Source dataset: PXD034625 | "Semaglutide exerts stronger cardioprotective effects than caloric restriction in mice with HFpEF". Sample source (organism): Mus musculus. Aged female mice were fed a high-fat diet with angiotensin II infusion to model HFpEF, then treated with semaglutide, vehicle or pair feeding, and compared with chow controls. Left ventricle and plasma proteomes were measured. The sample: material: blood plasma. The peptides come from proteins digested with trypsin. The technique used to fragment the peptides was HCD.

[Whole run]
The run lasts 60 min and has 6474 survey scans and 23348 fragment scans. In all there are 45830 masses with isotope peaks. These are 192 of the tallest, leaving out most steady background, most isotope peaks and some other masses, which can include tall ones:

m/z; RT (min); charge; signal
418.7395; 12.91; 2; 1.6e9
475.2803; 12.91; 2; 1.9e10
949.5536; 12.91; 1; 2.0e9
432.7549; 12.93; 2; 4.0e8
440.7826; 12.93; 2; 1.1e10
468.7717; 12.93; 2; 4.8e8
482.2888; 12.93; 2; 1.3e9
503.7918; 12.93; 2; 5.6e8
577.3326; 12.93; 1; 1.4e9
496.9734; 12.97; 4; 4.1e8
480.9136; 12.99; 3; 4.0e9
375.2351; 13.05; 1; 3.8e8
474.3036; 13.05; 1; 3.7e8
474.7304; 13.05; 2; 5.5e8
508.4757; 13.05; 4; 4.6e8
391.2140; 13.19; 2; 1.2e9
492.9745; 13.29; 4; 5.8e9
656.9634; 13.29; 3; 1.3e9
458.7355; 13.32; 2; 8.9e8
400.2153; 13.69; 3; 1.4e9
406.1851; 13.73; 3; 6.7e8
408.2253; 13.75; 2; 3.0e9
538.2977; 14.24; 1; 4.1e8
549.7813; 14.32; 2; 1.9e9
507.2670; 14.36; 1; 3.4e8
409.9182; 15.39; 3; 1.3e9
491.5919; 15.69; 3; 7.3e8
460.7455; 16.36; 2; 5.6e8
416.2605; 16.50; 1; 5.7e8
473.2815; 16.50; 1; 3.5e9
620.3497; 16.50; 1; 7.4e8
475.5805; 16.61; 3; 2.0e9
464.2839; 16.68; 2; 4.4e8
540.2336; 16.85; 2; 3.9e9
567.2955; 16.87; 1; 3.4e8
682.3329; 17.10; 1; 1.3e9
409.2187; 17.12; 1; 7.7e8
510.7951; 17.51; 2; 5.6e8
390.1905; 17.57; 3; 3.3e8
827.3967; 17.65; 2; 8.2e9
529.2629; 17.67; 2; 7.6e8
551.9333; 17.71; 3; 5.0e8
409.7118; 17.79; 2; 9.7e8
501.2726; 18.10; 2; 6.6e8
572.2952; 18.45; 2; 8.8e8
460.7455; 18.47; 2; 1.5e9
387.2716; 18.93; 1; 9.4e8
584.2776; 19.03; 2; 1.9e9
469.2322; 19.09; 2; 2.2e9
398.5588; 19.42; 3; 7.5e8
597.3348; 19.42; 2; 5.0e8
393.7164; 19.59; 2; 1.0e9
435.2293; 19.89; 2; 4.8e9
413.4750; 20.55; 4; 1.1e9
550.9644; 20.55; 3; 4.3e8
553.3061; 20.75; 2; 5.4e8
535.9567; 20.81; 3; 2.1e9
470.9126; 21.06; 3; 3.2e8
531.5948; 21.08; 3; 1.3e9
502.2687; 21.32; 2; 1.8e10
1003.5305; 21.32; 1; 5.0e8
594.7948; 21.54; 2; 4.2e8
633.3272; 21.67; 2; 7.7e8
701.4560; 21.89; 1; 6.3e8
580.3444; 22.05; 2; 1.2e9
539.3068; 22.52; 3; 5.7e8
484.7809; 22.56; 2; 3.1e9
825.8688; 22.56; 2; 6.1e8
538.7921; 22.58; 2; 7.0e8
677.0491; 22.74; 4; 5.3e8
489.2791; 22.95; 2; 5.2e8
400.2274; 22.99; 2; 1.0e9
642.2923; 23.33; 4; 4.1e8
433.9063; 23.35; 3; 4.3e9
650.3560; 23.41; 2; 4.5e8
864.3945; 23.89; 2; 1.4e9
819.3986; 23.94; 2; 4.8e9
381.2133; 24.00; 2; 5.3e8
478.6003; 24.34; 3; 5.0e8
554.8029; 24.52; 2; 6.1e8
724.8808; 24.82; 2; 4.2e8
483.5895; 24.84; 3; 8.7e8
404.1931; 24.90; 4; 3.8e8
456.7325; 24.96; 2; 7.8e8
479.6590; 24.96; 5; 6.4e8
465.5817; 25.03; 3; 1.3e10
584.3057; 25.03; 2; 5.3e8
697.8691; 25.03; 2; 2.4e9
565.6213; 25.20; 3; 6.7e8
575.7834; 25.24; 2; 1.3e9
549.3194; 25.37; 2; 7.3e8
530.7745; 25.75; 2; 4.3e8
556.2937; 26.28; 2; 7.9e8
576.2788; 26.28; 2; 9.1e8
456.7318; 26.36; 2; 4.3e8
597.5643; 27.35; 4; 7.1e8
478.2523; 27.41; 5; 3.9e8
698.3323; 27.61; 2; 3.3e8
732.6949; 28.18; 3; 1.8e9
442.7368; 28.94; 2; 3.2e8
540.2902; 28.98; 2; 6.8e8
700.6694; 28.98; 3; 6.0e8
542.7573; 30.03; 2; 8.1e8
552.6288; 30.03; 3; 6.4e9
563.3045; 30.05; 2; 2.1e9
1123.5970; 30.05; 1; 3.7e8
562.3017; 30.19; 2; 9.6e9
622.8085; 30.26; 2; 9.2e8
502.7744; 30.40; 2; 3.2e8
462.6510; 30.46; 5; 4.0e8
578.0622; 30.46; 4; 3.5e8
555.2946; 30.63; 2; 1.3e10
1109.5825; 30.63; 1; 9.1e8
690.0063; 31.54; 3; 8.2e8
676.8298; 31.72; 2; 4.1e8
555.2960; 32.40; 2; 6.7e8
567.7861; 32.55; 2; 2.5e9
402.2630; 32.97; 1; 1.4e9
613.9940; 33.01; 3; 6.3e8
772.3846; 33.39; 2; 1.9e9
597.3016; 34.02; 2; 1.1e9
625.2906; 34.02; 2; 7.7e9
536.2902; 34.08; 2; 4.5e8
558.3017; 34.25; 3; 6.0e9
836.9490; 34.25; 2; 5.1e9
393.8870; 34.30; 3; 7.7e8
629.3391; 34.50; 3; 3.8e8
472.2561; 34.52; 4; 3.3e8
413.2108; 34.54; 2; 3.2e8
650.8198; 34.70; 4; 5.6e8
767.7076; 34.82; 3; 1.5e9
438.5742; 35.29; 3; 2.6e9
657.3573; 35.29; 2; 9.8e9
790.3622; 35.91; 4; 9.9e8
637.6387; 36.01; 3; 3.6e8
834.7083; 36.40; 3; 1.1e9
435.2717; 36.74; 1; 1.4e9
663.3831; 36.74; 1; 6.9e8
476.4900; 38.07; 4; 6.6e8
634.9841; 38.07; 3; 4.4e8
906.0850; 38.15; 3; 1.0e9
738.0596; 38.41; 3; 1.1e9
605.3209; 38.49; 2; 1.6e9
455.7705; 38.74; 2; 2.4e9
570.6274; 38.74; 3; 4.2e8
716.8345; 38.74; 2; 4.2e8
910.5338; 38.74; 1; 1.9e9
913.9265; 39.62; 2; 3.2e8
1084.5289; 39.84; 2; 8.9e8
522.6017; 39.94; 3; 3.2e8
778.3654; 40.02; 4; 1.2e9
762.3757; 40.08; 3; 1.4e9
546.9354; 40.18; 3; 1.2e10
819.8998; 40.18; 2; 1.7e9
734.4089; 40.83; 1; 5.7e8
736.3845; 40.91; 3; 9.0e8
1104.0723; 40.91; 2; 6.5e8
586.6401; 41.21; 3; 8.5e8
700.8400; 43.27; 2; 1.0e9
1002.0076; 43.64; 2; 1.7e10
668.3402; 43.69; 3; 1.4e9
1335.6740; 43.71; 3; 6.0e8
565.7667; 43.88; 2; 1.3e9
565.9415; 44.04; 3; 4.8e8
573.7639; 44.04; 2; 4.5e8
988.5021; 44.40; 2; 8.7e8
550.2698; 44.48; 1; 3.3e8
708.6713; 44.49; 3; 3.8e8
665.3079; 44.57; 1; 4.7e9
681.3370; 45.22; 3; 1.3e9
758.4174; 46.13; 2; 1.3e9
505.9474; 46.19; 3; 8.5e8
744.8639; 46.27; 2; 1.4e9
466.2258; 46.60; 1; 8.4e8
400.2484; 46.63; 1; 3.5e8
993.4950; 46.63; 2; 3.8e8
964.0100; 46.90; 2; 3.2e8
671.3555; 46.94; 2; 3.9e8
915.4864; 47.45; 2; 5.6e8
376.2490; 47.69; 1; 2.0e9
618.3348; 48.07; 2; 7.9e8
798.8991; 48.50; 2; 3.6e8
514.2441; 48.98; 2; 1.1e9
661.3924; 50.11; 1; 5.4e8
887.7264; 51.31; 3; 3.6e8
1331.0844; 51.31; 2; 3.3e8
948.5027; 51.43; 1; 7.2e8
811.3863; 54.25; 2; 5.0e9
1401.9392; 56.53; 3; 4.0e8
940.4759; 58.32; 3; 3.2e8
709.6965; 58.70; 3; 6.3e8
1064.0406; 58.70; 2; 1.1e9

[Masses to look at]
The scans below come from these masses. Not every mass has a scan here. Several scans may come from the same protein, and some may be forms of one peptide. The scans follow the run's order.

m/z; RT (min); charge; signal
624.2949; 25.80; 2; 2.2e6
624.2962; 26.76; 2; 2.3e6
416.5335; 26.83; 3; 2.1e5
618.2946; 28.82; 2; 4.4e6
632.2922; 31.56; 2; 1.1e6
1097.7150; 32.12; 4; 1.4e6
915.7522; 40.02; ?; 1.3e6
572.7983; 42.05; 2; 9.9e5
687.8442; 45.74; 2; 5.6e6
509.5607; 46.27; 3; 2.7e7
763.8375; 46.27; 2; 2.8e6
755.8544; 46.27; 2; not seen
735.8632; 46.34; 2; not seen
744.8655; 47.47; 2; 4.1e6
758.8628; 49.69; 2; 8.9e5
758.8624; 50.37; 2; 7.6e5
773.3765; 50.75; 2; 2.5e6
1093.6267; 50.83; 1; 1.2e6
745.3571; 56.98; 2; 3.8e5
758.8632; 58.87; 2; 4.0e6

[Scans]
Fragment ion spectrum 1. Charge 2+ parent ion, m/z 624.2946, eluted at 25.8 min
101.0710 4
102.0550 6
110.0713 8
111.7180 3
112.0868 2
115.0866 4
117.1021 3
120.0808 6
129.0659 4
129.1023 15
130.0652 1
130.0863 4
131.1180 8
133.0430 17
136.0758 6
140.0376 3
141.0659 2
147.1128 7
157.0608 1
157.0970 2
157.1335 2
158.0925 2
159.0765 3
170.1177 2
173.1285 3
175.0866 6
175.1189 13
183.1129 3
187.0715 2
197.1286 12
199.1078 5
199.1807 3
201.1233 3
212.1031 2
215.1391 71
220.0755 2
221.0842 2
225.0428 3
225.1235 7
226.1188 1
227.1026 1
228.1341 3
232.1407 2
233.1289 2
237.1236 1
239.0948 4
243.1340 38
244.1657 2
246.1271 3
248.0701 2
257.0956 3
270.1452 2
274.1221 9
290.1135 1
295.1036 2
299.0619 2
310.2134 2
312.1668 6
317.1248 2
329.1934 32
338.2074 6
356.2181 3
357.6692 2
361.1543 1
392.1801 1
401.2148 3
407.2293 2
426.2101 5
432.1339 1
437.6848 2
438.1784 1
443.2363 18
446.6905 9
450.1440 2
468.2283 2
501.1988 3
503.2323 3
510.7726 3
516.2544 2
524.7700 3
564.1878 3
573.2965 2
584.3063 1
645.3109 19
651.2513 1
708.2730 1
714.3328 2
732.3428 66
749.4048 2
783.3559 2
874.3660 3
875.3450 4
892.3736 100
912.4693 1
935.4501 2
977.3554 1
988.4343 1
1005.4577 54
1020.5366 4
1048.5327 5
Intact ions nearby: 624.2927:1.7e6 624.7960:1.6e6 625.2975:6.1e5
Marked peaks: 175.1189 y1 | 232.1407 y2 | 329.1934 y3 | 443.2363 y4 | 645.3109 y5 | 732.3428 y6 | 892.3736 y7 | 446.6905 y7^2 | 1005.4577 y8 | 503.2323 y8^2 | 243.1340 b2 | 356.2181 b3 | 516.2544 b4 | 158.0925 y1-NH3 | 312.1668 y3-NH3 | 426.2101 y4-NH3 | 714.3328 y6-H2O | 357.6692 y6-H2O^2 | 874.3660 y7-H2O | 875.3450 y7-NH3 | 437.6848 y7-H2O^2 | 438.1784 y7-NH3^2 | 988.4343 y8-NH3 | 225.1235 b2-H2O | 338.2074 b3-H2O | 102.0550 a1 | 215.1391 a2 | 212.1031 internal NP | 220.0755 internal C(+57.02)S-CO | 246.1271 internal IC(+57.02)-CO | 248.0701 internal C(+57.02)S | 274.1221 internal IC(+57.02) | 290.1135 internal SW(+15.99) | 317.1248 internal W(+15.99)N | 361.1543 internal IC(+57.02)S | 432.1339 internal C(+57.02)SW(+15.99)-H2O | 450.1440 internal C(+57.02)SW(+15.99) | 564.1878 internal C(+57.02)SW(+15.99)N | 112.0868 immonium R-NH3 | 133.0430 immonium C(cam)
Candidate sequences: {"EIIC(+57.02)SW(+15.99)NPGR": "good, 90%"}

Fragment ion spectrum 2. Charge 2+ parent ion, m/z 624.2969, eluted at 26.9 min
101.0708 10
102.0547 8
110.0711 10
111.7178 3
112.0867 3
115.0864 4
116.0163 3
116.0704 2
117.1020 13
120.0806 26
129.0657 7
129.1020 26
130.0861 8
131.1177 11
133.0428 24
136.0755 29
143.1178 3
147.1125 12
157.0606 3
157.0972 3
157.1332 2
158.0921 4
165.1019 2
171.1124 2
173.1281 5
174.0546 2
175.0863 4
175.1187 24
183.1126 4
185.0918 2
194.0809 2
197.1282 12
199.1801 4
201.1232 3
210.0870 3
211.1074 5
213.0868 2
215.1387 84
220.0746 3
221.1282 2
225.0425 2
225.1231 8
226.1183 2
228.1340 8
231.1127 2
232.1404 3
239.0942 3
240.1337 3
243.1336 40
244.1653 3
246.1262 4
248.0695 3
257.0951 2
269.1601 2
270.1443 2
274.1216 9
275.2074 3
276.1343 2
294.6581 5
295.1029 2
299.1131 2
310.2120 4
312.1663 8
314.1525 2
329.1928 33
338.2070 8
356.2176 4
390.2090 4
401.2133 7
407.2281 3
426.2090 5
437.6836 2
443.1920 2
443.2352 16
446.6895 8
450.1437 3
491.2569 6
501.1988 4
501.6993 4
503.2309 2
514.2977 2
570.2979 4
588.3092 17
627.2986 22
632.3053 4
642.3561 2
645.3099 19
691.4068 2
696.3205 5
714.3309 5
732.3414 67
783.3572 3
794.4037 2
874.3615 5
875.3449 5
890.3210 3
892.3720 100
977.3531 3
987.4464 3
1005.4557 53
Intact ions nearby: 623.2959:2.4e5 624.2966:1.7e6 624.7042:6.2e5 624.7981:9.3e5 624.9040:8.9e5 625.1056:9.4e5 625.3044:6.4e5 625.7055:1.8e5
The same precursor as scan 1. The peaks in common include scan 1's y3, y4, y5, y6, y7, y7^2, y8 and y8^2.
Marked peaks: 175.1187 y1 | 232.1404 y2 | 329.1928 y3 | 443.2352 y4 | 645.3099 y5 | 732.3414 y6 | 892.3720 y7 | 446.6895 y7^2 | 1005.4557 y8 | 503.2309 y8^2 | 243.1336 b2 | 356.2176 b3 | 158.0921 y1-NH3 | 312.1663 y3-NH3 | 426.2090 y4-NH3 | 714.3309 y6-H2O | 874.3615 y7-H2O | 875.3449 y7-NH3 | 437.6836 y7-H2O^2 | 987.4464 y8-H2O | 225.1231 b2-H2O | 338.2070 b3-H2O | 102.0547 a1 | 215.1387 a2 | 220.0746 internal C(+57.02)S-CO | 246.1262 internal IC(+57.02)-CO | 248.0695 internal C(+57.02)S | 274.1216 internal IC(+57.02) | 450.1437 internal C(+57.02)SW(+15.99) | 112.0867 immonium R-NH3 | 133.0428 immonium C(cam)
Candidate sequences: {"EIIC(+57.02)SW(+15.99)NPGR": "good, 90%"}

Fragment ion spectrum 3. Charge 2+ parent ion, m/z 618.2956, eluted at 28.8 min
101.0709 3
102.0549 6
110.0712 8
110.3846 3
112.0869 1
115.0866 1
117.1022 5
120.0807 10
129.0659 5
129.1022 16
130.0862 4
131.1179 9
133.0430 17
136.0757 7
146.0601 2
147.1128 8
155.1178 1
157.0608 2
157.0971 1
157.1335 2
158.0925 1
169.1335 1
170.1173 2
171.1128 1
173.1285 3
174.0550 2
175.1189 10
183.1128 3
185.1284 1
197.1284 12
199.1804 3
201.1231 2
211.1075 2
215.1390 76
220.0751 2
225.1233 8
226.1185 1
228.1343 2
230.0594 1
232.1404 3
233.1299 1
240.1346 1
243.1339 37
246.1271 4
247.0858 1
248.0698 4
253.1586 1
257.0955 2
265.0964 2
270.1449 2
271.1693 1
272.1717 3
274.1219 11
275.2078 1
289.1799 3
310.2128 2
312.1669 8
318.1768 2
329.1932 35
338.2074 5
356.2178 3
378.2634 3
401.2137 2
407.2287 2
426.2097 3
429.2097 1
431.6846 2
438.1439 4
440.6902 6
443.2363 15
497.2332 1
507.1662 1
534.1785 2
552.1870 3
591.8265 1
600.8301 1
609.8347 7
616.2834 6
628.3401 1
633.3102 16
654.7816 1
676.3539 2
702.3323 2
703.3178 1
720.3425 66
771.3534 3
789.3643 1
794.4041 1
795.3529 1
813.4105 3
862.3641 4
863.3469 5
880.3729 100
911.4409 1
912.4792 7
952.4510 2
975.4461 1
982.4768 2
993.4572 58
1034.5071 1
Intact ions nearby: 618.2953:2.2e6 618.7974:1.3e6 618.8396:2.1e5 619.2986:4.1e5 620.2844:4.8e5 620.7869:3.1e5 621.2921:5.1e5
Against scan 1, this peptide measures about 12.00 Da lighter. Shared peaks include scan 1's b2, b3, y1, y2, y3 and y4. Moved by the same mass, divided by the ion's charge: that scan's y5 to 633.3102, y6 to 720.3425, y7 to 880.3729, y7^2 to 440.6902, y8 to 993.4572.
Marked peaks: 175.1189 y1 | 232.1404 y2 | 329.1932 y3 | 443.2363 y4 | 633.3102 y5 | 720.3425 y6 | 880.3729 y7 | 440.6902 y7^2 | 993.4572 y8 | 497.2332 y8^2 | 243.1339 b2 | 356.2178 b3 | 158.0925 y1-NH3 | 312.1669 y3-NH3 | 426.2097 y4-NH3 | 616.2834 y5-NH3 | 702.3323 y6-H2O | 703.3178 y6-NH3 | 862.3641 y7-H2O | 863.3469 y7-NH3 | 431.6846 y7-H2O^2 | 975.4461 y8-H2O | 225.1233 b2-H2O | 338.2074 b3-H2O | 102.0549 a1 | 215.1390 a2 | 220.0751 internal C(+57.02)S-CO | 230.0594 internal C(+57.02)S-H2O | 246.1271 internal IC(+57.02)-CO | 248.0698 internal C(+57.02)S | 274.1219 internal IC(+57.02) | 438.1439 internal C(+57.02)SW(+3.99) | 552.1870 internal C(+57.02)SW(+3.99)N | 112.0869 immonium R-NH3 | 133.0430 immonium C(cam)
Candidate sequences: {"EIIC(+57.02)SW(+3.99)NPGR": "good, 90%"}

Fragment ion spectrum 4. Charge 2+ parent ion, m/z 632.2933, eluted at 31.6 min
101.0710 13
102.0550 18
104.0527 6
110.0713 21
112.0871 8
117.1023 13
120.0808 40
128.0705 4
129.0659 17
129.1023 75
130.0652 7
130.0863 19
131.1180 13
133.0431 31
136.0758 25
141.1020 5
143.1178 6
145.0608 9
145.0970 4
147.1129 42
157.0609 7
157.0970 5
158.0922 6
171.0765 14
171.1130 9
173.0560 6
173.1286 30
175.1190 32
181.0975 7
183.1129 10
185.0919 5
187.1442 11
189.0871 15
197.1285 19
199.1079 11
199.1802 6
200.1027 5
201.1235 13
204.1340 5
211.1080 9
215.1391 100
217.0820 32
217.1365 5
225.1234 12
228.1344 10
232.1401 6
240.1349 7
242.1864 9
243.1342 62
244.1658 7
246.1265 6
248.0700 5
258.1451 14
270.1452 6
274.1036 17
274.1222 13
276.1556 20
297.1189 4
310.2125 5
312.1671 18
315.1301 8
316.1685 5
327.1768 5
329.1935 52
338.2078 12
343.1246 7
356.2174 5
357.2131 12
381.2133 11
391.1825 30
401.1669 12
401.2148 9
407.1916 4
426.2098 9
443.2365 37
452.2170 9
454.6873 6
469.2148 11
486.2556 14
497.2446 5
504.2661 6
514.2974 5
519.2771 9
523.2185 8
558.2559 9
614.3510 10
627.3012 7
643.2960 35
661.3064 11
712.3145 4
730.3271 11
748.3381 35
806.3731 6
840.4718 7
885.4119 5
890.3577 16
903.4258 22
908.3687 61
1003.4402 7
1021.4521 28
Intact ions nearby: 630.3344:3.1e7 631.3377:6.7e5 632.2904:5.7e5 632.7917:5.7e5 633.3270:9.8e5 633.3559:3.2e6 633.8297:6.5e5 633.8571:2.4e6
Relative to scan 2, the neutral mass is about 15.99 Da heavier. Shared peaks include scan 2's b2, b3, y1, y2, y3 and y4. Moved by the same mass, divided by the ion's charge: that scan's y5 to 661.3064, y6 to 748.3381, y7 to 908.3687, y7^2 to 454.6873, y8 to 1021.4521.
Marked peaks: 175.1190 y1 | 232.1401 y2 | 329.1935 y3 | 443.2365 y4 | 661.3064 y5 | 748.3381 y6 | 908.3687 y7 | 454.6873 y7^2 | 1021.4521 y8 | 243.1342 b2 | 356.2174 b3 | 158.0922 y1-NH3 | 312.1671 y3-NH3 | 426.2098 y4-NH3 | 730.3271 y6-H2O | 890.3577 y7-H2O | 1003.4402 y8-H2O | 225.1234 b2-H2O | 338.2078 b3-H2O | 102.0550 a1 | 215.1391 a2 | 112.0871 immonium R-NH3 | 133.0431 immonium C(cam)
Candidate sequences: {"EIIC(+57.02)SW(+31.99)NPGR": "good, 90%"}

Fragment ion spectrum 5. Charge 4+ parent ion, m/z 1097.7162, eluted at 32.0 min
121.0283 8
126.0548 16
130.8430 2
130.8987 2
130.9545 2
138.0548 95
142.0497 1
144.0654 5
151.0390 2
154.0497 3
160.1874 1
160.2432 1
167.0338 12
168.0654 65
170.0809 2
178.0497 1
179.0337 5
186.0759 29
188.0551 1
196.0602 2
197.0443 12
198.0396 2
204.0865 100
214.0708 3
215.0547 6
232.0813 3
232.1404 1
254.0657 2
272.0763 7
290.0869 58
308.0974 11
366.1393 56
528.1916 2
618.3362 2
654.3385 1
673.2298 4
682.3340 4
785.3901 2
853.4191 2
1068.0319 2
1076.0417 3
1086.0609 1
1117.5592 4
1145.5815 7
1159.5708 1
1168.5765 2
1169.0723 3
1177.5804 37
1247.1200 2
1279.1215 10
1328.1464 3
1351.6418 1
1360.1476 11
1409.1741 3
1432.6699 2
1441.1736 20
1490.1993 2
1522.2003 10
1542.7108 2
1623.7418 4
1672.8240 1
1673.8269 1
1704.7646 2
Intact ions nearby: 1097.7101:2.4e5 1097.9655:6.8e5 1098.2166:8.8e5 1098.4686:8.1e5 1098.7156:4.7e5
Marked peaks: no assignments
Candidate sequences: unidentified

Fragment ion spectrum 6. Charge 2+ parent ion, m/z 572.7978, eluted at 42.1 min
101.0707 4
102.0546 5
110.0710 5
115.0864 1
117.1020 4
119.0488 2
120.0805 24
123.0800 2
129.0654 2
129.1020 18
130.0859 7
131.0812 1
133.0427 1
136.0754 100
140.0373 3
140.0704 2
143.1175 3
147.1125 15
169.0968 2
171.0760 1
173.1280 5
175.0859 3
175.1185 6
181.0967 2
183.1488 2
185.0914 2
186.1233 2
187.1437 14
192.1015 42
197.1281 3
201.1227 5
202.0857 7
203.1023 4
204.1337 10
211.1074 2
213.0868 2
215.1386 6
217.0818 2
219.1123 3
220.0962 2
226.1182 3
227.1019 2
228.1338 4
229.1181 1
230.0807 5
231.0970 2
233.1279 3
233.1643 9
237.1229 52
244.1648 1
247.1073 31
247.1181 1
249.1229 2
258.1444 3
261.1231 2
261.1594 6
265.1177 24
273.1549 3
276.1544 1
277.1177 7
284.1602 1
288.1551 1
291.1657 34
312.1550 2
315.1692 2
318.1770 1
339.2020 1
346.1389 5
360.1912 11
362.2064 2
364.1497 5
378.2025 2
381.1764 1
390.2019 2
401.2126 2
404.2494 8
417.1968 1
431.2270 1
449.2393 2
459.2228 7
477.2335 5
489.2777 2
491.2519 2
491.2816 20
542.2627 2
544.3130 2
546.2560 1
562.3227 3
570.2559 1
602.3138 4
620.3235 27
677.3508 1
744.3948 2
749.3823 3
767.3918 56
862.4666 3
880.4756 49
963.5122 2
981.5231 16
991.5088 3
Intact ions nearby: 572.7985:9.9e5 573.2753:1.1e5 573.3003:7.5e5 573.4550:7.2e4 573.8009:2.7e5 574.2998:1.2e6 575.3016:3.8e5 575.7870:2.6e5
Marked peaks: 147.1125 y1 | 204.1337 y2 | 291.1657 y3 | 404.2494 y4 | 491.2816 y5 | 620.3235 y6 | 767.3918 y7 | 880.4756 y8 | 981.5231 y9 | 265.1177 b2 | 378.2025 b3 | 129.1020 y1-H2O | 130.0859 y1-NH3 | 186.1233 y2-H2O | 273.1549 y3-H2O | 602.3138 y6-H2O | 749.3823 y7-H2O | 862.4666 y8-H2O | 963.5122 y9-H2O | 247.1073 b2-H2O | 360.1912 b3-H2O | 237.1229 a2 | 173.1280 internal SI-CO | 187.1437 internal TL-CO | 197.1281 internal TL-H2O | 201.1227 internal SI | 215.1386 internal TL | 217.0818 internal ES | 233.1643 internal LF-CO | 249.1229 internal FE-CO | 258.1444 internal ISG | 261.1594 internal LF | 277.1177 internal FE | 288.1551 internal SIS | 346.1389 internal FES-H2O | 362.2064 internal TLF | 364.1497 internal FES | 390.2019 internal LFE | 417.1968 internal ESIS | 477.2335 internal LFES | 491.2519 internal TLFE | 102.0546 immonium E | 120.0805 immonium F | 136.0754 immonium Y
Candidate sequences: {"YTLFESISGK": "firm, 99%"}

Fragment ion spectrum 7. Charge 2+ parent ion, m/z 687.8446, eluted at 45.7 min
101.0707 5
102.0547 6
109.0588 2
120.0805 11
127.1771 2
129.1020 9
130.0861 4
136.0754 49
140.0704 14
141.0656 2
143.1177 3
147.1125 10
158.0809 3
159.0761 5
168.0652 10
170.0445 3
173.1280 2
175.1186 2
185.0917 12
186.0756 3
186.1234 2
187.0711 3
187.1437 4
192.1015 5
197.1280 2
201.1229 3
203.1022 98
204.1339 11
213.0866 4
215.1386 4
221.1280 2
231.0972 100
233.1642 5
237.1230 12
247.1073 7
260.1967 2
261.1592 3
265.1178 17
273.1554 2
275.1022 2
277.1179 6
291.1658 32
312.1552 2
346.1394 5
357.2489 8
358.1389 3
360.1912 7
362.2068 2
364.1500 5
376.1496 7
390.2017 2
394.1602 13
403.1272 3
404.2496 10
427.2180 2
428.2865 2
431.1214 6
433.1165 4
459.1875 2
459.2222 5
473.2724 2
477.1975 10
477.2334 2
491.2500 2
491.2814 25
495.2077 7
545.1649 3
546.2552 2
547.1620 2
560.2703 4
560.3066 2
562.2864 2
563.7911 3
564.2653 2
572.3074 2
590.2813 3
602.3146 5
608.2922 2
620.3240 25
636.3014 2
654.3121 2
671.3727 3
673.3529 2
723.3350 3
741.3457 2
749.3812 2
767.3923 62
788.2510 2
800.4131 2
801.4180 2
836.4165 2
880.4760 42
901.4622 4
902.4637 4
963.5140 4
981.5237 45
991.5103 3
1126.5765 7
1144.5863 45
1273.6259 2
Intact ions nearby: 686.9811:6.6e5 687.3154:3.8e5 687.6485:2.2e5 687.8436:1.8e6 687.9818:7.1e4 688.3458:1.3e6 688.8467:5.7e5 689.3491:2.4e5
Relative to scan 6, the neutral mass is about 230.09 Da heavier. Shared peaks include that scan's y2, y3, y4, y5, y6, y7, y8 and y9. Shifted by that mass: that scan's b2 to 495.2077 (b4 here), b3 to 608.2922 (b5 here).
Marked peaks: 147.1125 y1 | 204.1339 y2 | 291.1658 y3 | 404.2496 y4 | 491.2814 y5 | 620.3240 y6 | 767.3923 y7 | 880.4760 y8 | 981.5237 y9 | 1144.5863 y10 | 1273.6259 y11 | 231.0972 b2 | 394.1602 b3 | 495.2077 b4 | 608.2922 b5 | 129.1020 y1-H2O | 130.0861 y1-NH3 | 186.1234 y2-H2O | 273.1554 y3-H2O | 473.2724 y5-H2O | 602.3146 y6-H2O | 749.3812 y7-H2O | 963.5140 y9-H2O | 1126.5765 y10-H2O | 563.7911 y10-H2O^2 | 213.0866 b2-H2O | 376.1496 b3-H2O | 477.1975 b4-H2O | 590.2813 b5-H2O | 203.1022 a2 | 173.1280 internal SI-CO | 187.1437 internal TL-CO | 197.1280 internal TL-H2O | 201.1229 internal SI | 215.1386 internal TL | 233.1642 internal LF-CO | 237.1230 internal YT-CO | 247.1073 internal YT-H2O | 261.1592 internal LF | 265.1178 internal YT | 277.1179 internal FE | 346.1394 internal FES-H2O | 362.2068 internal TLF | 364.1500 internal FES | 390.2017 internal LFE | 477.2334 internal LFES | 491.2500 internal TLFE | 102.0547 immonium E | 120.0805 immonium F | 136.0754 immonium Y
Candidate sequences: {"TEYTLFESISGK": "firm, 99%"}

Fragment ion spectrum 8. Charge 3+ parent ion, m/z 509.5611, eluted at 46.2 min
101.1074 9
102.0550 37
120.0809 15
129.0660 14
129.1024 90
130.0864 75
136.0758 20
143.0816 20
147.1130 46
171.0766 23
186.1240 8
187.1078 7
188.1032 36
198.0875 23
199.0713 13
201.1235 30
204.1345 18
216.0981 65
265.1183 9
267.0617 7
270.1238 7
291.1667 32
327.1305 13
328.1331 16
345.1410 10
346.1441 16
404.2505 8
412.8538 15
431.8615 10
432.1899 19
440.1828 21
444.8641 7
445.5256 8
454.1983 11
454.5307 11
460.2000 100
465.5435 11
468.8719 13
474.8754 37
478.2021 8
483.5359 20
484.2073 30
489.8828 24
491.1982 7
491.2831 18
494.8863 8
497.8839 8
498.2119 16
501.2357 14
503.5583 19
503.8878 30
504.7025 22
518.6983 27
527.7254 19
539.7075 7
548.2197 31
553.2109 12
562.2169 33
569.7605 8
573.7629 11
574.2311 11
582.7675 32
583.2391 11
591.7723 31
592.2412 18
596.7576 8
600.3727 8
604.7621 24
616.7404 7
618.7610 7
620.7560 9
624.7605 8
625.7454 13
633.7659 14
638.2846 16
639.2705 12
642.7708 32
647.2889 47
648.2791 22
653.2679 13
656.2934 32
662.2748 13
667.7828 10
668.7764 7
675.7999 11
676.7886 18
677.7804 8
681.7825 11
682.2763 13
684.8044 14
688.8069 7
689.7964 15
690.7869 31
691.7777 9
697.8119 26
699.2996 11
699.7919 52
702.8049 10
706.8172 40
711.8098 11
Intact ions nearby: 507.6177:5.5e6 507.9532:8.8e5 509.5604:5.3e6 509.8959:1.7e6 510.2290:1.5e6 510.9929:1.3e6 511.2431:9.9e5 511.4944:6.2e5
Against scan 7, the neutral mass is about 151.99 Da heavier. The peaks in common include scan 7's y1, y2, y3, y4 and y5.
Marked peaks: 147.1130 y1 | 204.1345 y2 | 291.1667 y3 | 404.2505 y4 | 491.2831 y5 | 591.7723 y10^2 | 656.2934 y11^2 | 706.8172 y12^2 | 216.0981 b2 | 345.1410 b3 | 129.1024 y1-H2O | 130.0864 y1-NH3 | 186.1240 y2-H2O | 187.1078 y2-NH3 | 501.2357 y9-H2O^2 | 582.7675 y10-H2O^2 | 647.2889 y11-H2O^2 | 697.8119 y12-H2O^2 | 198.0875 b2-H2O | 199.0713 b2-NH3 | 327.1305 b3-H2O | 188.1032 a2 | 503.5583 parent-H2O^3 | 503.8878 parent-NH3^3 | 101.1074 immonium K | 102.0550 immonium E | 120.0809 immonium F | 136.0758 immonium Y
Candidate sequences: {"NTEYTLFESISGK + a calcium ion in place of two protons (+37.947 Da) (site open)": "good, 90%"}

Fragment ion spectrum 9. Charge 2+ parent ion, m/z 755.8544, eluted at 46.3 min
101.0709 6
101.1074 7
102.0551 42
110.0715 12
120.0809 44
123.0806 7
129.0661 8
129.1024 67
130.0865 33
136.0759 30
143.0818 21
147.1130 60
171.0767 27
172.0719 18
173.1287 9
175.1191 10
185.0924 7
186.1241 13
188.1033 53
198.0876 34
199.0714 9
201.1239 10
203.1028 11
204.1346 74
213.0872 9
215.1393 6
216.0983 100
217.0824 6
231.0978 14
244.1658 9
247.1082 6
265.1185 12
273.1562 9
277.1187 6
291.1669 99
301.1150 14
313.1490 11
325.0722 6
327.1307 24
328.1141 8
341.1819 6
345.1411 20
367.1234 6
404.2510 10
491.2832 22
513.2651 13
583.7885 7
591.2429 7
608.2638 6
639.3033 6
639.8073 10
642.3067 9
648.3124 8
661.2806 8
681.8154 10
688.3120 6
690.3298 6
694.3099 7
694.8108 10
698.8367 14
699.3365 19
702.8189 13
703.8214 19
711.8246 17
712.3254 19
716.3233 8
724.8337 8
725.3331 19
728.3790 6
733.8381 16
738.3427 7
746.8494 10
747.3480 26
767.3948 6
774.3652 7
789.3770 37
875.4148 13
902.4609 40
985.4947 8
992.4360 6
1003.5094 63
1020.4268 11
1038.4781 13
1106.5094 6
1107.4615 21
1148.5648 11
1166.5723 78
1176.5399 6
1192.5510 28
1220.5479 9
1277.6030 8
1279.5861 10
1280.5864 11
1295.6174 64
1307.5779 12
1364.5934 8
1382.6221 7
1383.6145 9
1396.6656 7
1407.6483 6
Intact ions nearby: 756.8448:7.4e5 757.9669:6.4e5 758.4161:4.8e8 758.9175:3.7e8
Compared with scan 8, this peptide measures about 15.97 Da lighter. Shared peaks include scan 8's b2, b3, y1, y2, y3, y4 and y5. Moved by the same mass, divided by the ion's charge: scan 8's y10^2 to 583.7885, y11^2 to 648.3124, y12^2 to 698.8367.
Marked peaks: 147.1130 y1 | 204.1346 y2 | 291.1669 y3 | 404.2510 y4 | 491.2832 y5 | 642.3067 y6 | 789.3770 y7 | 902.4609 y8 | 1003.5094 y9 | 1166.5723 y10 | 583.7885 y10^2 | 1295.6174 y11 | 648.3124 y11^2 | 1396.6656 y12 | 698.8367 y12^2 | 216.0983 b2 | 345.1411 b3 | 1020.4268 b8 | 1107.4615 b9 | 1220.5479 b10 | 1307.5779 b11 | 1364.5934 b12 | 129.1024 y1-H2O | 130.0865 y1-NH3 | 186.1241 y2-H2O | 273.1562 y3-H2O | 985.4947 y9-H2O | 1148.5648 y10-H2O | 1277.6030 y11-H2O | 639.3033 y11-H2O^2 | 198.0876 b2-H2O | 199.0714 b2-NH3 | 327.1307 b3-H2O | 328.1141 b3-NH3 | 591.2429 b5-H2O | 188.1033 a2 | 992.4360 a8 | 1192.5510 a10 | 1279.5861 a11 | 746.8494 parent-H2O^2 | 747.3480 parent-NH3^2 | 173.1287 internal SI-CO | 201.1239 internal SI | 203.1028 internal TE-CO | 213.0872 internal TE-H2O | 215.1393 internal TL | 231.0978 internal TE | 247.1082 internal YT-H2O | 265.1185 internal YT | 101.1074 immonium K | 102.0551 immonium E | 120.0809 immonium F | 136.0759 immonium Y | 639.8073 y11-H2O^2 M+1 | 699.3365 y12^2 M+1 | 1280.5864 a11 M+1
Candidate sequences: {"NTEYTLFESISGK plus a sodium ion in place of a proton (+21.982 Da), site not determined": "good, 90%"}

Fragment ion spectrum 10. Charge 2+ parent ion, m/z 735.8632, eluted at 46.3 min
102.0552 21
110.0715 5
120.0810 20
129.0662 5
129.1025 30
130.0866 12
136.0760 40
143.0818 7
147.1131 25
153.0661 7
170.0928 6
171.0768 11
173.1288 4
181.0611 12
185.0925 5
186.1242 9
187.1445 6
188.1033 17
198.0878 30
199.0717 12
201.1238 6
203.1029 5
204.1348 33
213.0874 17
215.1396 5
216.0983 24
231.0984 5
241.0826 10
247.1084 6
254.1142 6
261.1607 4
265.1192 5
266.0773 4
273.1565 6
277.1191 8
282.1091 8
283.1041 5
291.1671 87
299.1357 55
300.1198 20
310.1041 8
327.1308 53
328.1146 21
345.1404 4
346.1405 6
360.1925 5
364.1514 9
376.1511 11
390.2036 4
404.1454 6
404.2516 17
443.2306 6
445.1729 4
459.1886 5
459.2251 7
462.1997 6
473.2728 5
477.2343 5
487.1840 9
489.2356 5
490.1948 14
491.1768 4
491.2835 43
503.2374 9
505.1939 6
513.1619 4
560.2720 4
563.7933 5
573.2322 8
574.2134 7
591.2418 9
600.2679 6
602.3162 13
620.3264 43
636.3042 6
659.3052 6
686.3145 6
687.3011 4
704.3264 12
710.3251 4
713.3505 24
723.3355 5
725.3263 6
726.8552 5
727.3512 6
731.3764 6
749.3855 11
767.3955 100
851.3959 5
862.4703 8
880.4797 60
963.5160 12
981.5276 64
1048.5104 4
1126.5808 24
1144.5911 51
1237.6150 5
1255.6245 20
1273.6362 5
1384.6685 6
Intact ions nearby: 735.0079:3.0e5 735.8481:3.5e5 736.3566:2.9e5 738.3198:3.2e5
Marked peaks: 147.1131 y1 | 204.1348 y2 | 291.1671 y3 | 404.2516 y4 | 491.2835 y5 | 620.3264 y6 | 767.3955 y7 | 880.4797 y8 | 963.5160 y9 | 1126.5808 y10 | 563.7933 y10^2 | 1255.6245 y11 | 216.0983 b2 | 345.1404 b3 | 591.2418 b5 | 704.3264 b6 | 851.3959 b7 | 129.1025 y1-H2O | 130.0866 y1-NH3 | 186.1242 y2-H2O | 273.1565 y3-H2O | 473.2728 y5-H2O | 602.3162 y6-H2O | 749.3855 y7-H2O | 862.4703 y8-H2O | 1237.6150 y11-H2O | 198.0878 b2-H2O | 199.0717 b2-NH3 | 327.1308 b3-H2O | 328.1146 b3-NH3 | 490.1948 b4-H2O | 491.1768 b4-NH3 | 573.2322 b5-H2O | 574.2134 b5-NH3 | 686.3145 b6-H2O | 687.3011 b6-NH3 | 188.1033 a2 | 726.8552 parent-H2O^2 | 727.3512 parent-NH3^2 | 173.1288 internal SI-CO | 201.1238 internal SI | 203.1029 internal TE-CO | 213.0874 internal TE-H2O | 231.0984 internal TE | 247.1084 internal YT(-18.01) | 261.1607 internal LF | 277.1191 internal FE | 346.1405 internal FES-H2O | 360.1925 internal YT(-18.01)L | 364.1514 internal FES | 376.1511 internal EYT(-18.01) | 390.2036 internal LFE | 477.2343 internal LFES | 489.2356 internal EYT(-18.01)L | 102.0552 immonium E | 120.0810 immonium F | 136.0760 immonium Y
Candidate sequences: {"NTEYT(-18.01)LFESISGK": "tentative, 50%", "NTE(-18.01)YTLFESISGK": "speculative, 30%", "something unlisted": "speculative, 20%"}
These differ only in where the modification sits.

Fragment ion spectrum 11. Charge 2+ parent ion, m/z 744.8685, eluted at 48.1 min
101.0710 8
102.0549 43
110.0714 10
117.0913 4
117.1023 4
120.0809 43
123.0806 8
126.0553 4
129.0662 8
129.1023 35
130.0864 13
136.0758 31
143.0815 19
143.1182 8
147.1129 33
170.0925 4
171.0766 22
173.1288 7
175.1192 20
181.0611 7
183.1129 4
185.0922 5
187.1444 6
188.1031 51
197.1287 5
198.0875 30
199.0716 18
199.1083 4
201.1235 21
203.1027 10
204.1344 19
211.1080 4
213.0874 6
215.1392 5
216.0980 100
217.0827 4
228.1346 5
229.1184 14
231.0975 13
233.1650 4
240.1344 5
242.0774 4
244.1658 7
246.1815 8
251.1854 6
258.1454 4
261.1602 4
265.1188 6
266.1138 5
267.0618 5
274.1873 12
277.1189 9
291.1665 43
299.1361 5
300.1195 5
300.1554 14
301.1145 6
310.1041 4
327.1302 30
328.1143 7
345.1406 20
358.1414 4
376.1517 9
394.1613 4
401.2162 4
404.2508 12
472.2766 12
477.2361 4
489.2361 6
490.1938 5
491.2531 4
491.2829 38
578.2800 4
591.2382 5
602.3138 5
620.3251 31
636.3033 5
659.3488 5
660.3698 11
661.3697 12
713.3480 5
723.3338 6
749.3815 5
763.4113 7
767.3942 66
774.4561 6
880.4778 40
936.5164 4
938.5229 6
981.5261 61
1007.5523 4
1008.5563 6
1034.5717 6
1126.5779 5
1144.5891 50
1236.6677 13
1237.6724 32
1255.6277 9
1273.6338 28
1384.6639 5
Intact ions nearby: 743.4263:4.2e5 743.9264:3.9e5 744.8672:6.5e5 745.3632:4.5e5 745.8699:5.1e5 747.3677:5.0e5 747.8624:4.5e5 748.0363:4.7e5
Against scan 9, the neutral mass is about 21.97 Da lighter. Recurring here: scan 9's b2, b3, y1, y2, y3, y4 and y5. Shifted by that mass: that scan's y6 to 620.3251, y7 to 767.3942, y8 to 880.4778, y9 to 981.5261, y10 to 1144.5891.
Marked peaks: 147.1129 y1 | 204.1344 y2 | 291.1665 y3 | 404.2508 y4 | 491.2829 y5 | 620.3251 y6 | 767.3942 y7 | 880.4778 y8 | 981.5261 y9 | 1144.5891 y10 | 1273.6338 y11 | 216.0980 b2 | 345.1406 b3 | 129.1023 y1-H2O | 130.0864 y1-NH3 | 602.3138 y6-H2O | 749.3815 y7-H2O | 1126.5779 y10-H2O | 1255.6277 y11-H2O | 198.0875 b2-H2O | 199.0716 b2-NH3 | 327.1302 b3-H2O | 328.1143 b3-NH3 | 490.1938 b4-H2O | 591.2382 b5-H2O | 188.1031 a2 | 173.1288 internal SI-CO | 183.1129 internal SI-H2O | 187.1444 internal TL-CO | 197.1287 internal TL-H2O | 201.1235 internal SI | 203.1027 internal TE-CO | 213.0874 internal TE-H2O | 215.1392 internal TL | 217.0827 internal ES | 231.0975 internal TE | 233.1650 internal LF-CO | 240.1344 internal ISG-H2O | 258.1454 internal ISG | 261.1602 internal LF | 265.1188 internal YT | 277.1189 internal FE | 376.1517 internal TEY-H2O | 394.1613 internal TEY | 477.2361 internal LFES | 491.2531 internal TLFE | 102.0549 immonium E | 120.0809 immonium F | 136.0758 immonium Y
Candidate sequences: {"NTEYTLFESISGK": "good, 90%"}

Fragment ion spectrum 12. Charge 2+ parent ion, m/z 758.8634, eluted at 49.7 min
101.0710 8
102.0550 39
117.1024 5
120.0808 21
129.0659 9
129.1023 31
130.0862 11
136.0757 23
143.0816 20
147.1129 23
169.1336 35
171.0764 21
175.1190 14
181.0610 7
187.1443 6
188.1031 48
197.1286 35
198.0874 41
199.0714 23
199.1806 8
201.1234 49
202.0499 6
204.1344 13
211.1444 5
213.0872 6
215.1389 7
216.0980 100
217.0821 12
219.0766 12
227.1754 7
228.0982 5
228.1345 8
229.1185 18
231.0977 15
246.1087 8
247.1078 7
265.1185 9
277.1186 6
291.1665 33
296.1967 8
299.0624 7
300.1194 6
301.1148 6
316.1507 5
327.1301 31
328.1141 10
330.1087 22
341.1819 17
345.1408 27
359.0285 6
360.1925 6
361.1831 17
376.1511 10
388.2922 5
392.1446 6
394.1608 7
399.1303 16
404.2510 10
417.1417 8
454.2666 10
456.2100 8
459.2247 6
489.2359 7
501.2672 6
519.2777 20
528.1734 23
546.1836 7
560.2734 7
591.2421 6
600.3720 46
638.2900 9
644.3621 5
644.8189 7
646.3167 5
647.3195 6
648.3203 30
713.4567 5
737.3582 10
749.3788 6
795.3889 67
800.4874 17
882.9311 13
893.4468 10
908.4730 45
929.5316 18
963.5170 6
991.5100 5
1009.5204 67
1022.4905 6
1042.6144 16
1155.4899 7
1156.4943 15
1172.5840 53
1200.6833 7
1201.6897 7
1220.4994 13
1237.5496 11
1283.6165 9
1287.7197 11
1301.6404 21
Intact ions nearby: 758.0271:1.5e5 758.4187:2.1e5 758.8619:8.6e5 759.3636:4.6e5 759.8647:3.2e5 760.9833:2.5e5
Against scan 11, this peptide measures about 27.99 Da heavier. The peaks in common include scan 11's b2, b3, y1, y2, y3 and y4. Shifted by that mass: that scan's y5 to 519.2777, y6 to 648.3203, y7 to 795.3889, y8 to 908.4730, y9 to 1009.5204.
Marked peaks: 147.1129 y1 | 204.1344 y2 | 291.1665 y3 | 404.2510 y4 | 519.2777 y5 | 648.3203 y6 | 795.3889 y7 | 908.4730 y8 | 1009.5204 y9 | 1172.5840 y10 | 216.0980 b2 | 345.1408 b3 | 129.1023 y1-H2O | 130.0862 y1-NH3 | 501.2672 y5-H2O | 316.1507 y6-NH3^2 | 991.5100 y9-H2O | 1283.6165 y11-H2O | 198.0874 b2-H2O | 199.0714 b2-NH3 | 327.1301 b3-H2O | 328.1141 b3-NH3 | 591.2421 b5-H2O | 188.1031 a2 | 187.1443 internal TL-CO | 197.1286 internal TL-H2O | 201.1234 internal IS | 213.0872 internal TE-H2O | 215.1389 internal TL | 229.1185 internal S(+27.99)I | 231.0977 internal TE | 247.1078 internal YT-H2O | 265.1185 internal YT | 277.1186 internal FE | 376.1511 internal TEY-H2O | 392.1446 internal FES(+27.99) | 394.1608 internal TEY | 102.0550 immonium E | 120.0808 immonium F | 136.0757 immonium Y
Candidate sequences: {"NTEYTLFES(+27.99)ISGK": "good, 90%"}

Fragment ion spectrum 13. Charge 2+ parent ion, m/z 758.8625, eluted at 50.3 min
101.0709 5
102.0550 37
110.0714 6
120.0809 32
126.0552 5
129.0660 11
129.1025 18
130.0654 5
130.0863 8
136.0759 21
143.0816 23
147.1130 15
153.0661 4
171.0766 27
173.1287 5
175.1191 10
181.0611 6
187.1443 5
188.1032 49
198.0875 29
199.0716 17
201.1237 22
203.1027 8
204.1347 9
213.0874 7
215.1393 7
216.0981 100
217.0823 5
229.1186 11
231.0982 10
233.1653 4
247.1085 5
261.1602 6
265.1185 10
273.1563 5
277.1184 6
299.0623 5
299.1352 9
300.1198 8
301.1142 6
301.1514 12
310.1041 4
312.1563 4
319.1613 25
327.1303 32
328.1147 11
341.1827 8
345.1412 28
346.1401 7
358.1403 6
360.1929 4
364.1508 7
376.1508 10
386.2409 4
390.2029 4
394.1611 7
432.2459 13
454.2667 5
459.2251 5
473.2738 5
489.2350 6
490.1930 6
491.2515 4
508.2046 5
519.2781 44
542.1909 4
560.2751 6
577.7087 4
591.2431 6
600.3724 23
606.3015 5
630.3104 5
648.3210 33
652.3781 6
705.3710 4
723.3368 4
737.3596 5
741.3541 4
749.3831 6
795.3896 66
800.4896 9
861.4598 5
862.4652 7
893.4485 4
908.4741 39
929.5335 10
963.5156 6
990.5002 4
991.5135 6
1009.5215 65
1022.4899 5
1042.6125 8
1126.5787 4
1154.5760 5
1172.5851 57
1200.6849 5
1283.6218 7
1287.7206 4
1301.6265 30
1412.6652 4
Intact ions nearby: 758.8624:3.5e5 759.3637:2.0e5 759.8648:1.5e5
Same precursor as scan 12. A modification may sit on another residue here, which would move the fragments between the two sites. The peaks in common include that scan's y1, y2, y5, y6, y7, y8, y9 and y10.
Marked peaks: 147.1130 y1 | 204.1347 y2 | 319.1613 y3 | 432.2459 y4 | 519.2781 y5 | 648.3210 y6 | 795.3896 y7 | 908.4741 y8 | 1009.5215 y9 | 1172.5851 y10 | 1301.6265 y11 | 216.0981 b2 | 345.1412 b3 | 508.2046 b4 | 129.1025 y1-H2O | 130.0863 y1-NH3 | 301.1514 y3-H2O | 630.3104 y6-H2O | 991.5135 y9-H2O | 1154.5760 y10-H2O | 1283.6218 y11-H2O | 198.0875 b2-H2O | 199.0716 b2-NH3 | 327.1303 b3-H2O | 328.1147 b3-NH3 | 490.1930 b4-H2O | 591.2431 b5-H2O | 188.1032 a2 | 173.1287 internal SI-CO | 187.1443 internal TL-CO | 201.1237 internal SI | 203.1027 internal TE-CO | 213.0874 internal TE-H2O | 215.1393 internal TL | 217.0823 internal ES | 229.1186 internal IS(+27.99) | 231.0982 internal TE | 233.1653 internal LF-CO | 247.1085 internal YT-H2O | 261.1602 internal LF | 265.1185 internal YT | 277.1184 internal FE | 346.1401 internal FES-H2O | 364.1508 internal FES | 376.1508 internal TEY-H2O | 390.2029 internal LFE | 394.1611 internal TEY | 491.2515 internal TLFE | 102.0550 immonium E | 120.0809 immonium F | 136.0759 immonium Y
Candidate sequences: {"NTEYTLFESIS(+27.99)GK": "good, 90%"}

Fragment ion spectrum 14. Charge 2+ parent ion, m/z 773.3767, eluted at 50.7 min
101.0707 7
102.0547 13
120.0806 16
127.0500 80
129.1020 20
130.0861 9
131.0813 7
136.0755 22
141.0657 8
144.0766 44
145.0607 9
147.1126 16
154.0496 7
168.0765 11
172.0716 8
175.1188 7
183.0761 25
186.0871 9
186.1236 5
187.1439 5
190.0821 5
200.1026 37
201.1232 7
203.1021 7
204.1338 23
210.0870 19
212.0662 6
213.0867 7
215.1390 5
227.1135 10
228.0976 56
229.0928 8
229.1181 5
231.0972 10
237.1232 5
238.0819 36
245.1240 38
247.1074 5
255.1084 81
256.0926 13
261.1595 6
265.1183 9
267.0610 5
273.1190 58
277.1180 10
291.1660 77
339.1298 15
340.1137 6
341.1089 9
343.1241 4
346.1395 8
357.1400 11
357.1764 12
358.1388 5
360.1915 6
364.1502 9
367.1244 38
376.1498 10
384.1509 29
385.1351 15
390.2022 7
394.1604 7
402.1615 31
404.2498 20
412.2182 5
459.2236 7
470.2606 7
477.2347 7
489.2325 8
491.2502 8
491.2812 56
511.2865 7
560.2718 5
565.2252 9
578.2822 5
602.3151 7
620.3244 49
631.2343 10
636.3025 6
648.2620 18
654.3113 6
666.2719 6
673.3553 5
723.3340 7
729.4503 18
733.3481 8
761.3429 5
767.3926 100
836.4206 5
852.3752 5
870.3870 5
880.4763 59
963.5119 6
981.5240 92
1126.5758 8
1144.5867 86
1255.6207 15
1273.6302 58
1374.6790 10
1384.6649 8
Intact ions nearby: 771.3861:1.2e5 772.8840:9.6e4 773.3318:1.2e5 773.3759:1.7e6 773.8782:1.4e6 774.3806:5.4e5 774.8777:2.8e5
Against scan 11, this peptide measures about 57.02 Da heavier. Shared peaks include that scan's y4, y5, y6, y7, y8, y9, y10 and y11. Moved by the same mass: that scan's b2 to 273.1190, b3 to 402.1615.
Marked peaks: 147.1126 y1 | 204.1338 y2 | 291.1660 y3 | 404.2498 y4 | 491.2812 y5 | 620.3244 y6 | 767.3926 y7 | 880.4763 y8 | 981.5240 y9 | 1144.5867 y10 | 1273.6302 y11 | 1374.6790 y12 | 172.0716 b1 | 273.1190 b2 | 402.1615 b3 | 565.2252 b4 | 666.2719 b5 | 129.1020 y1-H2O | 130.0861 y1-NH3 | 186.1236 y2-H2O | 602.3151 y6-H2O | 963.5119 y9-H2O | 1126.5758 y10-H2O | 1255.6207 y11-H2O | 255.1084 b2-H2O | 256.0926 b2-NH3 | 384.1509 b3-H2O | 385.1351 b3-NH3 | 648.2620 b5-H2O | 761.3429 b6-H2O | 144.0766 a1 | 245.1240 a2 | 127.0500 internal SG-H2O | 145.0607 internal SG | 187.1439 internal TL-CO | 201.1232 internal SI | 203.1021 internal TE-CO | 213.0867 internal TE-H2O | 215.1390 internal TL | 231.0972 internal TE | 237.1232 internal YT-CO | 247.1074 internal YT-H2O | 261.1595 internal LF | 265.1183 internal YT | 277.1180 internal FE | 346.1395 internal FES-H2O | 364.1502 internal FES | 376.1498 internal TEY-H2O | 390.2022 internal LFE | 394.1604 internal TEY | 477.2347 internal LFES | 491.2502 internal TLFE | 102.0547 immonium E | 120.0806 immonium F | 136.0755 immonium Y
Candidate sequences: {"(+57.02)-NTEYTLFESISGK": "good, 85%", "something unlisted": "speculative, 15%"}

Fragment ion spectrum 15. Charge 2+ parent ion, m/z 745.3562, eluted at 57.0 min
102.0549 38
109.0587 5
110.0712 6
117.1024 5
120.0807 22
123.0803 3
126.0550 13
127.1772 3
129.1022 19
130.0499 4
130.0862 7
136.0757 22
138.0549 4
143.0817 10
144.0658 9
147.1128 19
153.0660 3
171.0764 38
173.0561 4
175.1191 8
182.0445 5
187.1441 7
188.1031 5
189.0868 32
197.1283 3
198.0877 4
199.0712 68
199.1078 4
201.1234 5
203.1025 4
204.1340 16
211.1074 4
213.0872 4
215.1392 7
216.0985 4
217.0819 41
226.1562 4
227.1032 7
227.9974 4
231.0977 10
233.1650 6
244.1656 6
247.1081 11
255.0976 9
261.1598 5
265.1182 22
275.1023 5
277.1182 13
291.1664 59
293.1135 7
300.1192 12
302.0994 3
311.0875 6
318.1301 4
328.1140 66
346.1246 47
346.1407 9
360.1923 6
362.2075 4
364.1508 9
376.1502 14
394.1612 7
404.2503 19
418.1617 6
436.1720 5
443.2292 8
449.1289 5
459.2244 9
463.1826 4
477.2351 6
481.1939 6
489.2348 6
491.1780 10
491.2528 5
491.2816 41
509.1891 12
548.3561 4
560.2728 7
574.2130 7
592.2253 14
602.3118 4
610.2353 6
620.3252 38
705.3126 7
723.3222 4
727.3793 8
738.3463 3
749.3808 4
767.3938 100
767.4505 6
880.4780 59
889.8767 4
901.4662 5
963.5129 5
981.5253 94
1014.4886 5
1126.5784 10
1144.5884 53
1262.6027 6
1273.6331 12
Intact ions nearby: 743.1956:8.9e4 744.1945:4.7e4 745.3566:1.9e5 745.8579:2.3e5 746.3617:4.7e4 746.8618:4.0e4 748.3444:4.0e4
Against scan 11, this peptide measures about 0.98 Da heavier. Recurring here: that scan's y4, y5, y6, y7, y8, y9, y10 and y11. Moved by the same mass: that scan's b3 to 346.1246.
Marked peaks: 147.1128 y1 | 204.1340 y2 | 291.1664 y3 | 404.2503 y4 | 491.2816 y5 | 620.3252 y6 | 767.3938 y7 | 880.4780 y8 | 981.5253 y9 | 1144.5884 y10 | 1273.6331 y11 | 217.0819 b2 | 346.1246 b3 | 509.1891 b4 | 610.2353 b5 | 723.3222 b6 | 129.1022 y1-H2O | 130.0862 y1-NH3 | 602.3118 y6-H2O | 749.3808 y7-H2O | 963.5129 y9-H2O | 1126.5784 y10-H2O | 199.0712 b2-H2O | 328.1140 b3-H2O | 491.1780 b4-H2O | 592.2253 b5-H2O | 705.3126 b6-H2O | 189.0868 a2 | 318.1301 a3 | 481.1939 a4 | 187.1441 internal TL-CO | 197.1283 internal TL-H2O | 201.1234 internal SI | 203.1025 internal TE-CO | 213.0872 internal TE-H2O | 215.1392 internal TL | 231.0977 internal TE | 233.1650 internal LF-CO | 247.1081 internal YT-H2O | 261.1598 internal LF | 265.1182 internal YT | 275.1023 internal EY-H2O | 277.1182 internal FE | 293.1135 internal EY | 346.1407 internal FES-H2O | 362.2075 internal TLF | 364.1508 internal FES | 376.1502 internal TEY-H2O | 394.1612 internal TEY | 477.2351 internal LFES | 491.2528 internal TLFE | 102.0549 immonium E | 120.0807 immonium F | 136.0757 immonium Y
Candidate sequences: {"N(+0.98)TEYTLFESISGK": "firm, 99%"}

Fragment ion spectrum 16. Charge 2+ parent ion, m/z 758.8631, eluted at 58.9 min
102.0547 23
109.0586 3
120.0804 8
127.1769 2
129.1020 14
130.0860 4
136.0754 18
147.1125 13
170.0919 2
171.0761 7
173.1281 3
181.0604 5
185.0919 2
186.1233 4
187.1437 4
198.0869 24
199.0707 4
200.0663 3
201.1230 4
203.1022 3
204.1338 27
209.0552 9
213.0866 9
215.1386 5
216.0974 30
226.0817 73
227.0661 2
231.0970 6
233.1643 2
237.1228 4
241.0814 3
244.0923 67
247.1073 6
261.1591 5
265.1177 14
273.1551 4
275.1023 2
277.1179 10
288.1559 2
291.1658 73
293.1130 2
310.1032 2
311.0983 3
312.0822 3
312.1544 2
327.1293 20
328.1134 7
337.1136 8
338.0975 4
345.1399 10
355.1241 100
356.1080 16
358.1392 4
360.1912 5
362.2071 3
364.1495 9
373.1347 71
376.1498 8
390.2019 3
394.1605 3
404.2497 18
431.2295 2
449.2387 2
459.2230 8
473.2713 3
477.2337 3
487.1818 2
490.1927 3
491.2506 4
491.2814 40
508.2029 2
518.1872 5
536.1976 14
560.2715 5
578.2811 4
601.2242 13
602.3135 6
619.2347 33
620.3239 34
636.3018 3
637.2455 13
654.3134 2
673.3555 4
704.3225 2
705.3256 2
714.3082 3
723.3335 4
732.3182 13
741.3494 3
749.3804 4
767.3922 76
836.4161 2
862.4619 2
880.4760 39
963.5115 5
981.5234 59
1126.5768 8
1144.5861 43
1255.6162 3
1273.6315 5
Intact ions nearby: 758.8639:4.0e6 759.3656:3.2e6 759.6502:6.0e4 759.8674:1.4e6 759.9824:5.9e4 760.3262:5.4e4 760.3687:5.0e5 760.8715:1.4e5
The same precursor as scan 12, but 9 min later. A modification may sit on another residue here, which would move the fragments between the two sites. Shared peaks include scan 12's y1, y2, y3 and y4.
Marked peaks: 147.1125 y1 | 204.1338 y2 | 291.1658 y3 | 404.2497 y4 | 491.2814 y5 | 620.3239 y6 | 767.3922 y7 | 880.4760 y8 | 981.5234 y9 | 1144.5861 y10 | 1273.6315 y11 | 244.0923 b2 | 373.1347 b3 | 536.1976 b4 | 637.2455 b5 | 129.1020 y1-H2O | 130.0860 y1-NH3 | 186.1233 y2-H2O | 273.1551 y3-H2O | 473.2713 y5-H2O | 602.3135 y6-H2O | 749.3804 y7-H2O | 862.4619 y8-H2O | 963.5115 y9-H2O | 1126.5768 y10-H2O | 1255.6162 y11-H2O | 226.0817 b2-H2O | 227.0661 b2-NH3 | 355.1241 b3-H2O | 356.1080 b3-NH3 | 518.1872 b4-H2O | 619.2347 b5-H2O | 732.3182 b6-H2O | 216.0974 a2 | 345.1399 a3 | 508.2029 a4 | 173.1281 internal SI-CO | 187.1437 internal TL-CO | 201.1230 internal SI | 203.1022 internal TE-CO | 213.0866 internal TE-H2O | 215.1386 internal TL | 231.0970 internal TE | 233.1643 internal LF-CO | 237.1228 internal YT-CO | 247.1073 internal YT-H2O | 261.1591 internal LF | 265.1177 internal YT | 275.1023 internal EY-H2O | 277.1179 internal FE | 288.1559 internal SIS | 293.1130 internal EY | 362.2071 internal TLF | 364.1495 internal FES | 376.1498 internal TEY-H2O | 390.2019 internal LFE | 394.1605 internal TEY | 477.2337 internal LFES | 491.2506 internal TLFE | 102.0547 immonium E | 120.0804 immonium F | 136.0754 immonium Y
Candidate sequences: {"(+27.99)-NTEYTLFESISGK": "good, 85%", "something unlisted": "speculative, 15%"}

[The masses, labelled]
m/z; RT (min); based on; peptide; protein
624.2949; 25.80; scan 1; EIIC(+57.02)SW(+15.99)NPGR; Lifr
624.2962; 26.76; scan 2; EIIC(+57.02)SW(+15.99)NPGR; Lifr
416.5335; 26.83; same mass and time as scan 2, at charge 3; EIIC(+57.02)SW(+15.99)NPGR; Lifr
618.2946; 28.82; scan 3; EIIC(+57.02)SW(+3.99)NPGR; Lifr
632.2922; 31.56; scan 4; EIIC(+57.02)SW(+31.99)NPGR; Lifr
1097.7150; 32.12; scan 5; unlabelled; -
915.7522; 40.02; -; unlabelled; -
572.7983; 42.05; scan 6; YTLFESISGK; Lifr
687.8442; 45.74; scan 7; TEYTLFESISGK; Lifr
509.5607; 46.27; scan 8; NTEYTLFESISGK plus a calcium ion in place of two protons (+37.947 Da), site not determined; Lifr
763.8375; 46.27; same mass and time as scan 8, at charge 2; NTEYTLFESISGK + a calcium ion in place of two protons (+37.947 Da) (site open); Lifr
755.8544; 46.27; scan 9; NTEYTLFESISGK + a sodium ion in place of a proton (+21.982 Da) (site open); Lifr
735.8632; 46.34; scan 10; NTEYT(-18.01)LFESISGK (only a guess); Lifr, if the peptide is right
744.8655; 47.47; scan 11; NTEYTLFESISGK; Lifr
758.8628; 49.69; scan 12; NTEYTLFES(+27.99)ISGK; Lifr
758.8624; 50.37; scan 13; NTEYTLFESIS(+27.99)GK; Lifr
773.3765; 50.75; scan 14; (+57.02)-NTEYTLFESISGK; Lifr
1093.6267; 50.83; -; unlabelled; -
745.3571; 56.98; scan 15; N(+0.98)TEYTLFESISGK; Lifr
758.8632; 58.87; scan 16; (+27.99)-NTEYTLFESISGK; Lifr

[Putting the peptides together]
- Scans 1, 2, 3, 4, 6, 7, 8, 9, 11, 12, 13, 14, 15 and 16: 4 peptides of Leukemia inhibitory factor receptor (Lifr, P42703). These scans cover residues 343-352 and 361-373 of its 1092 residues. Scan 10 may belong here too.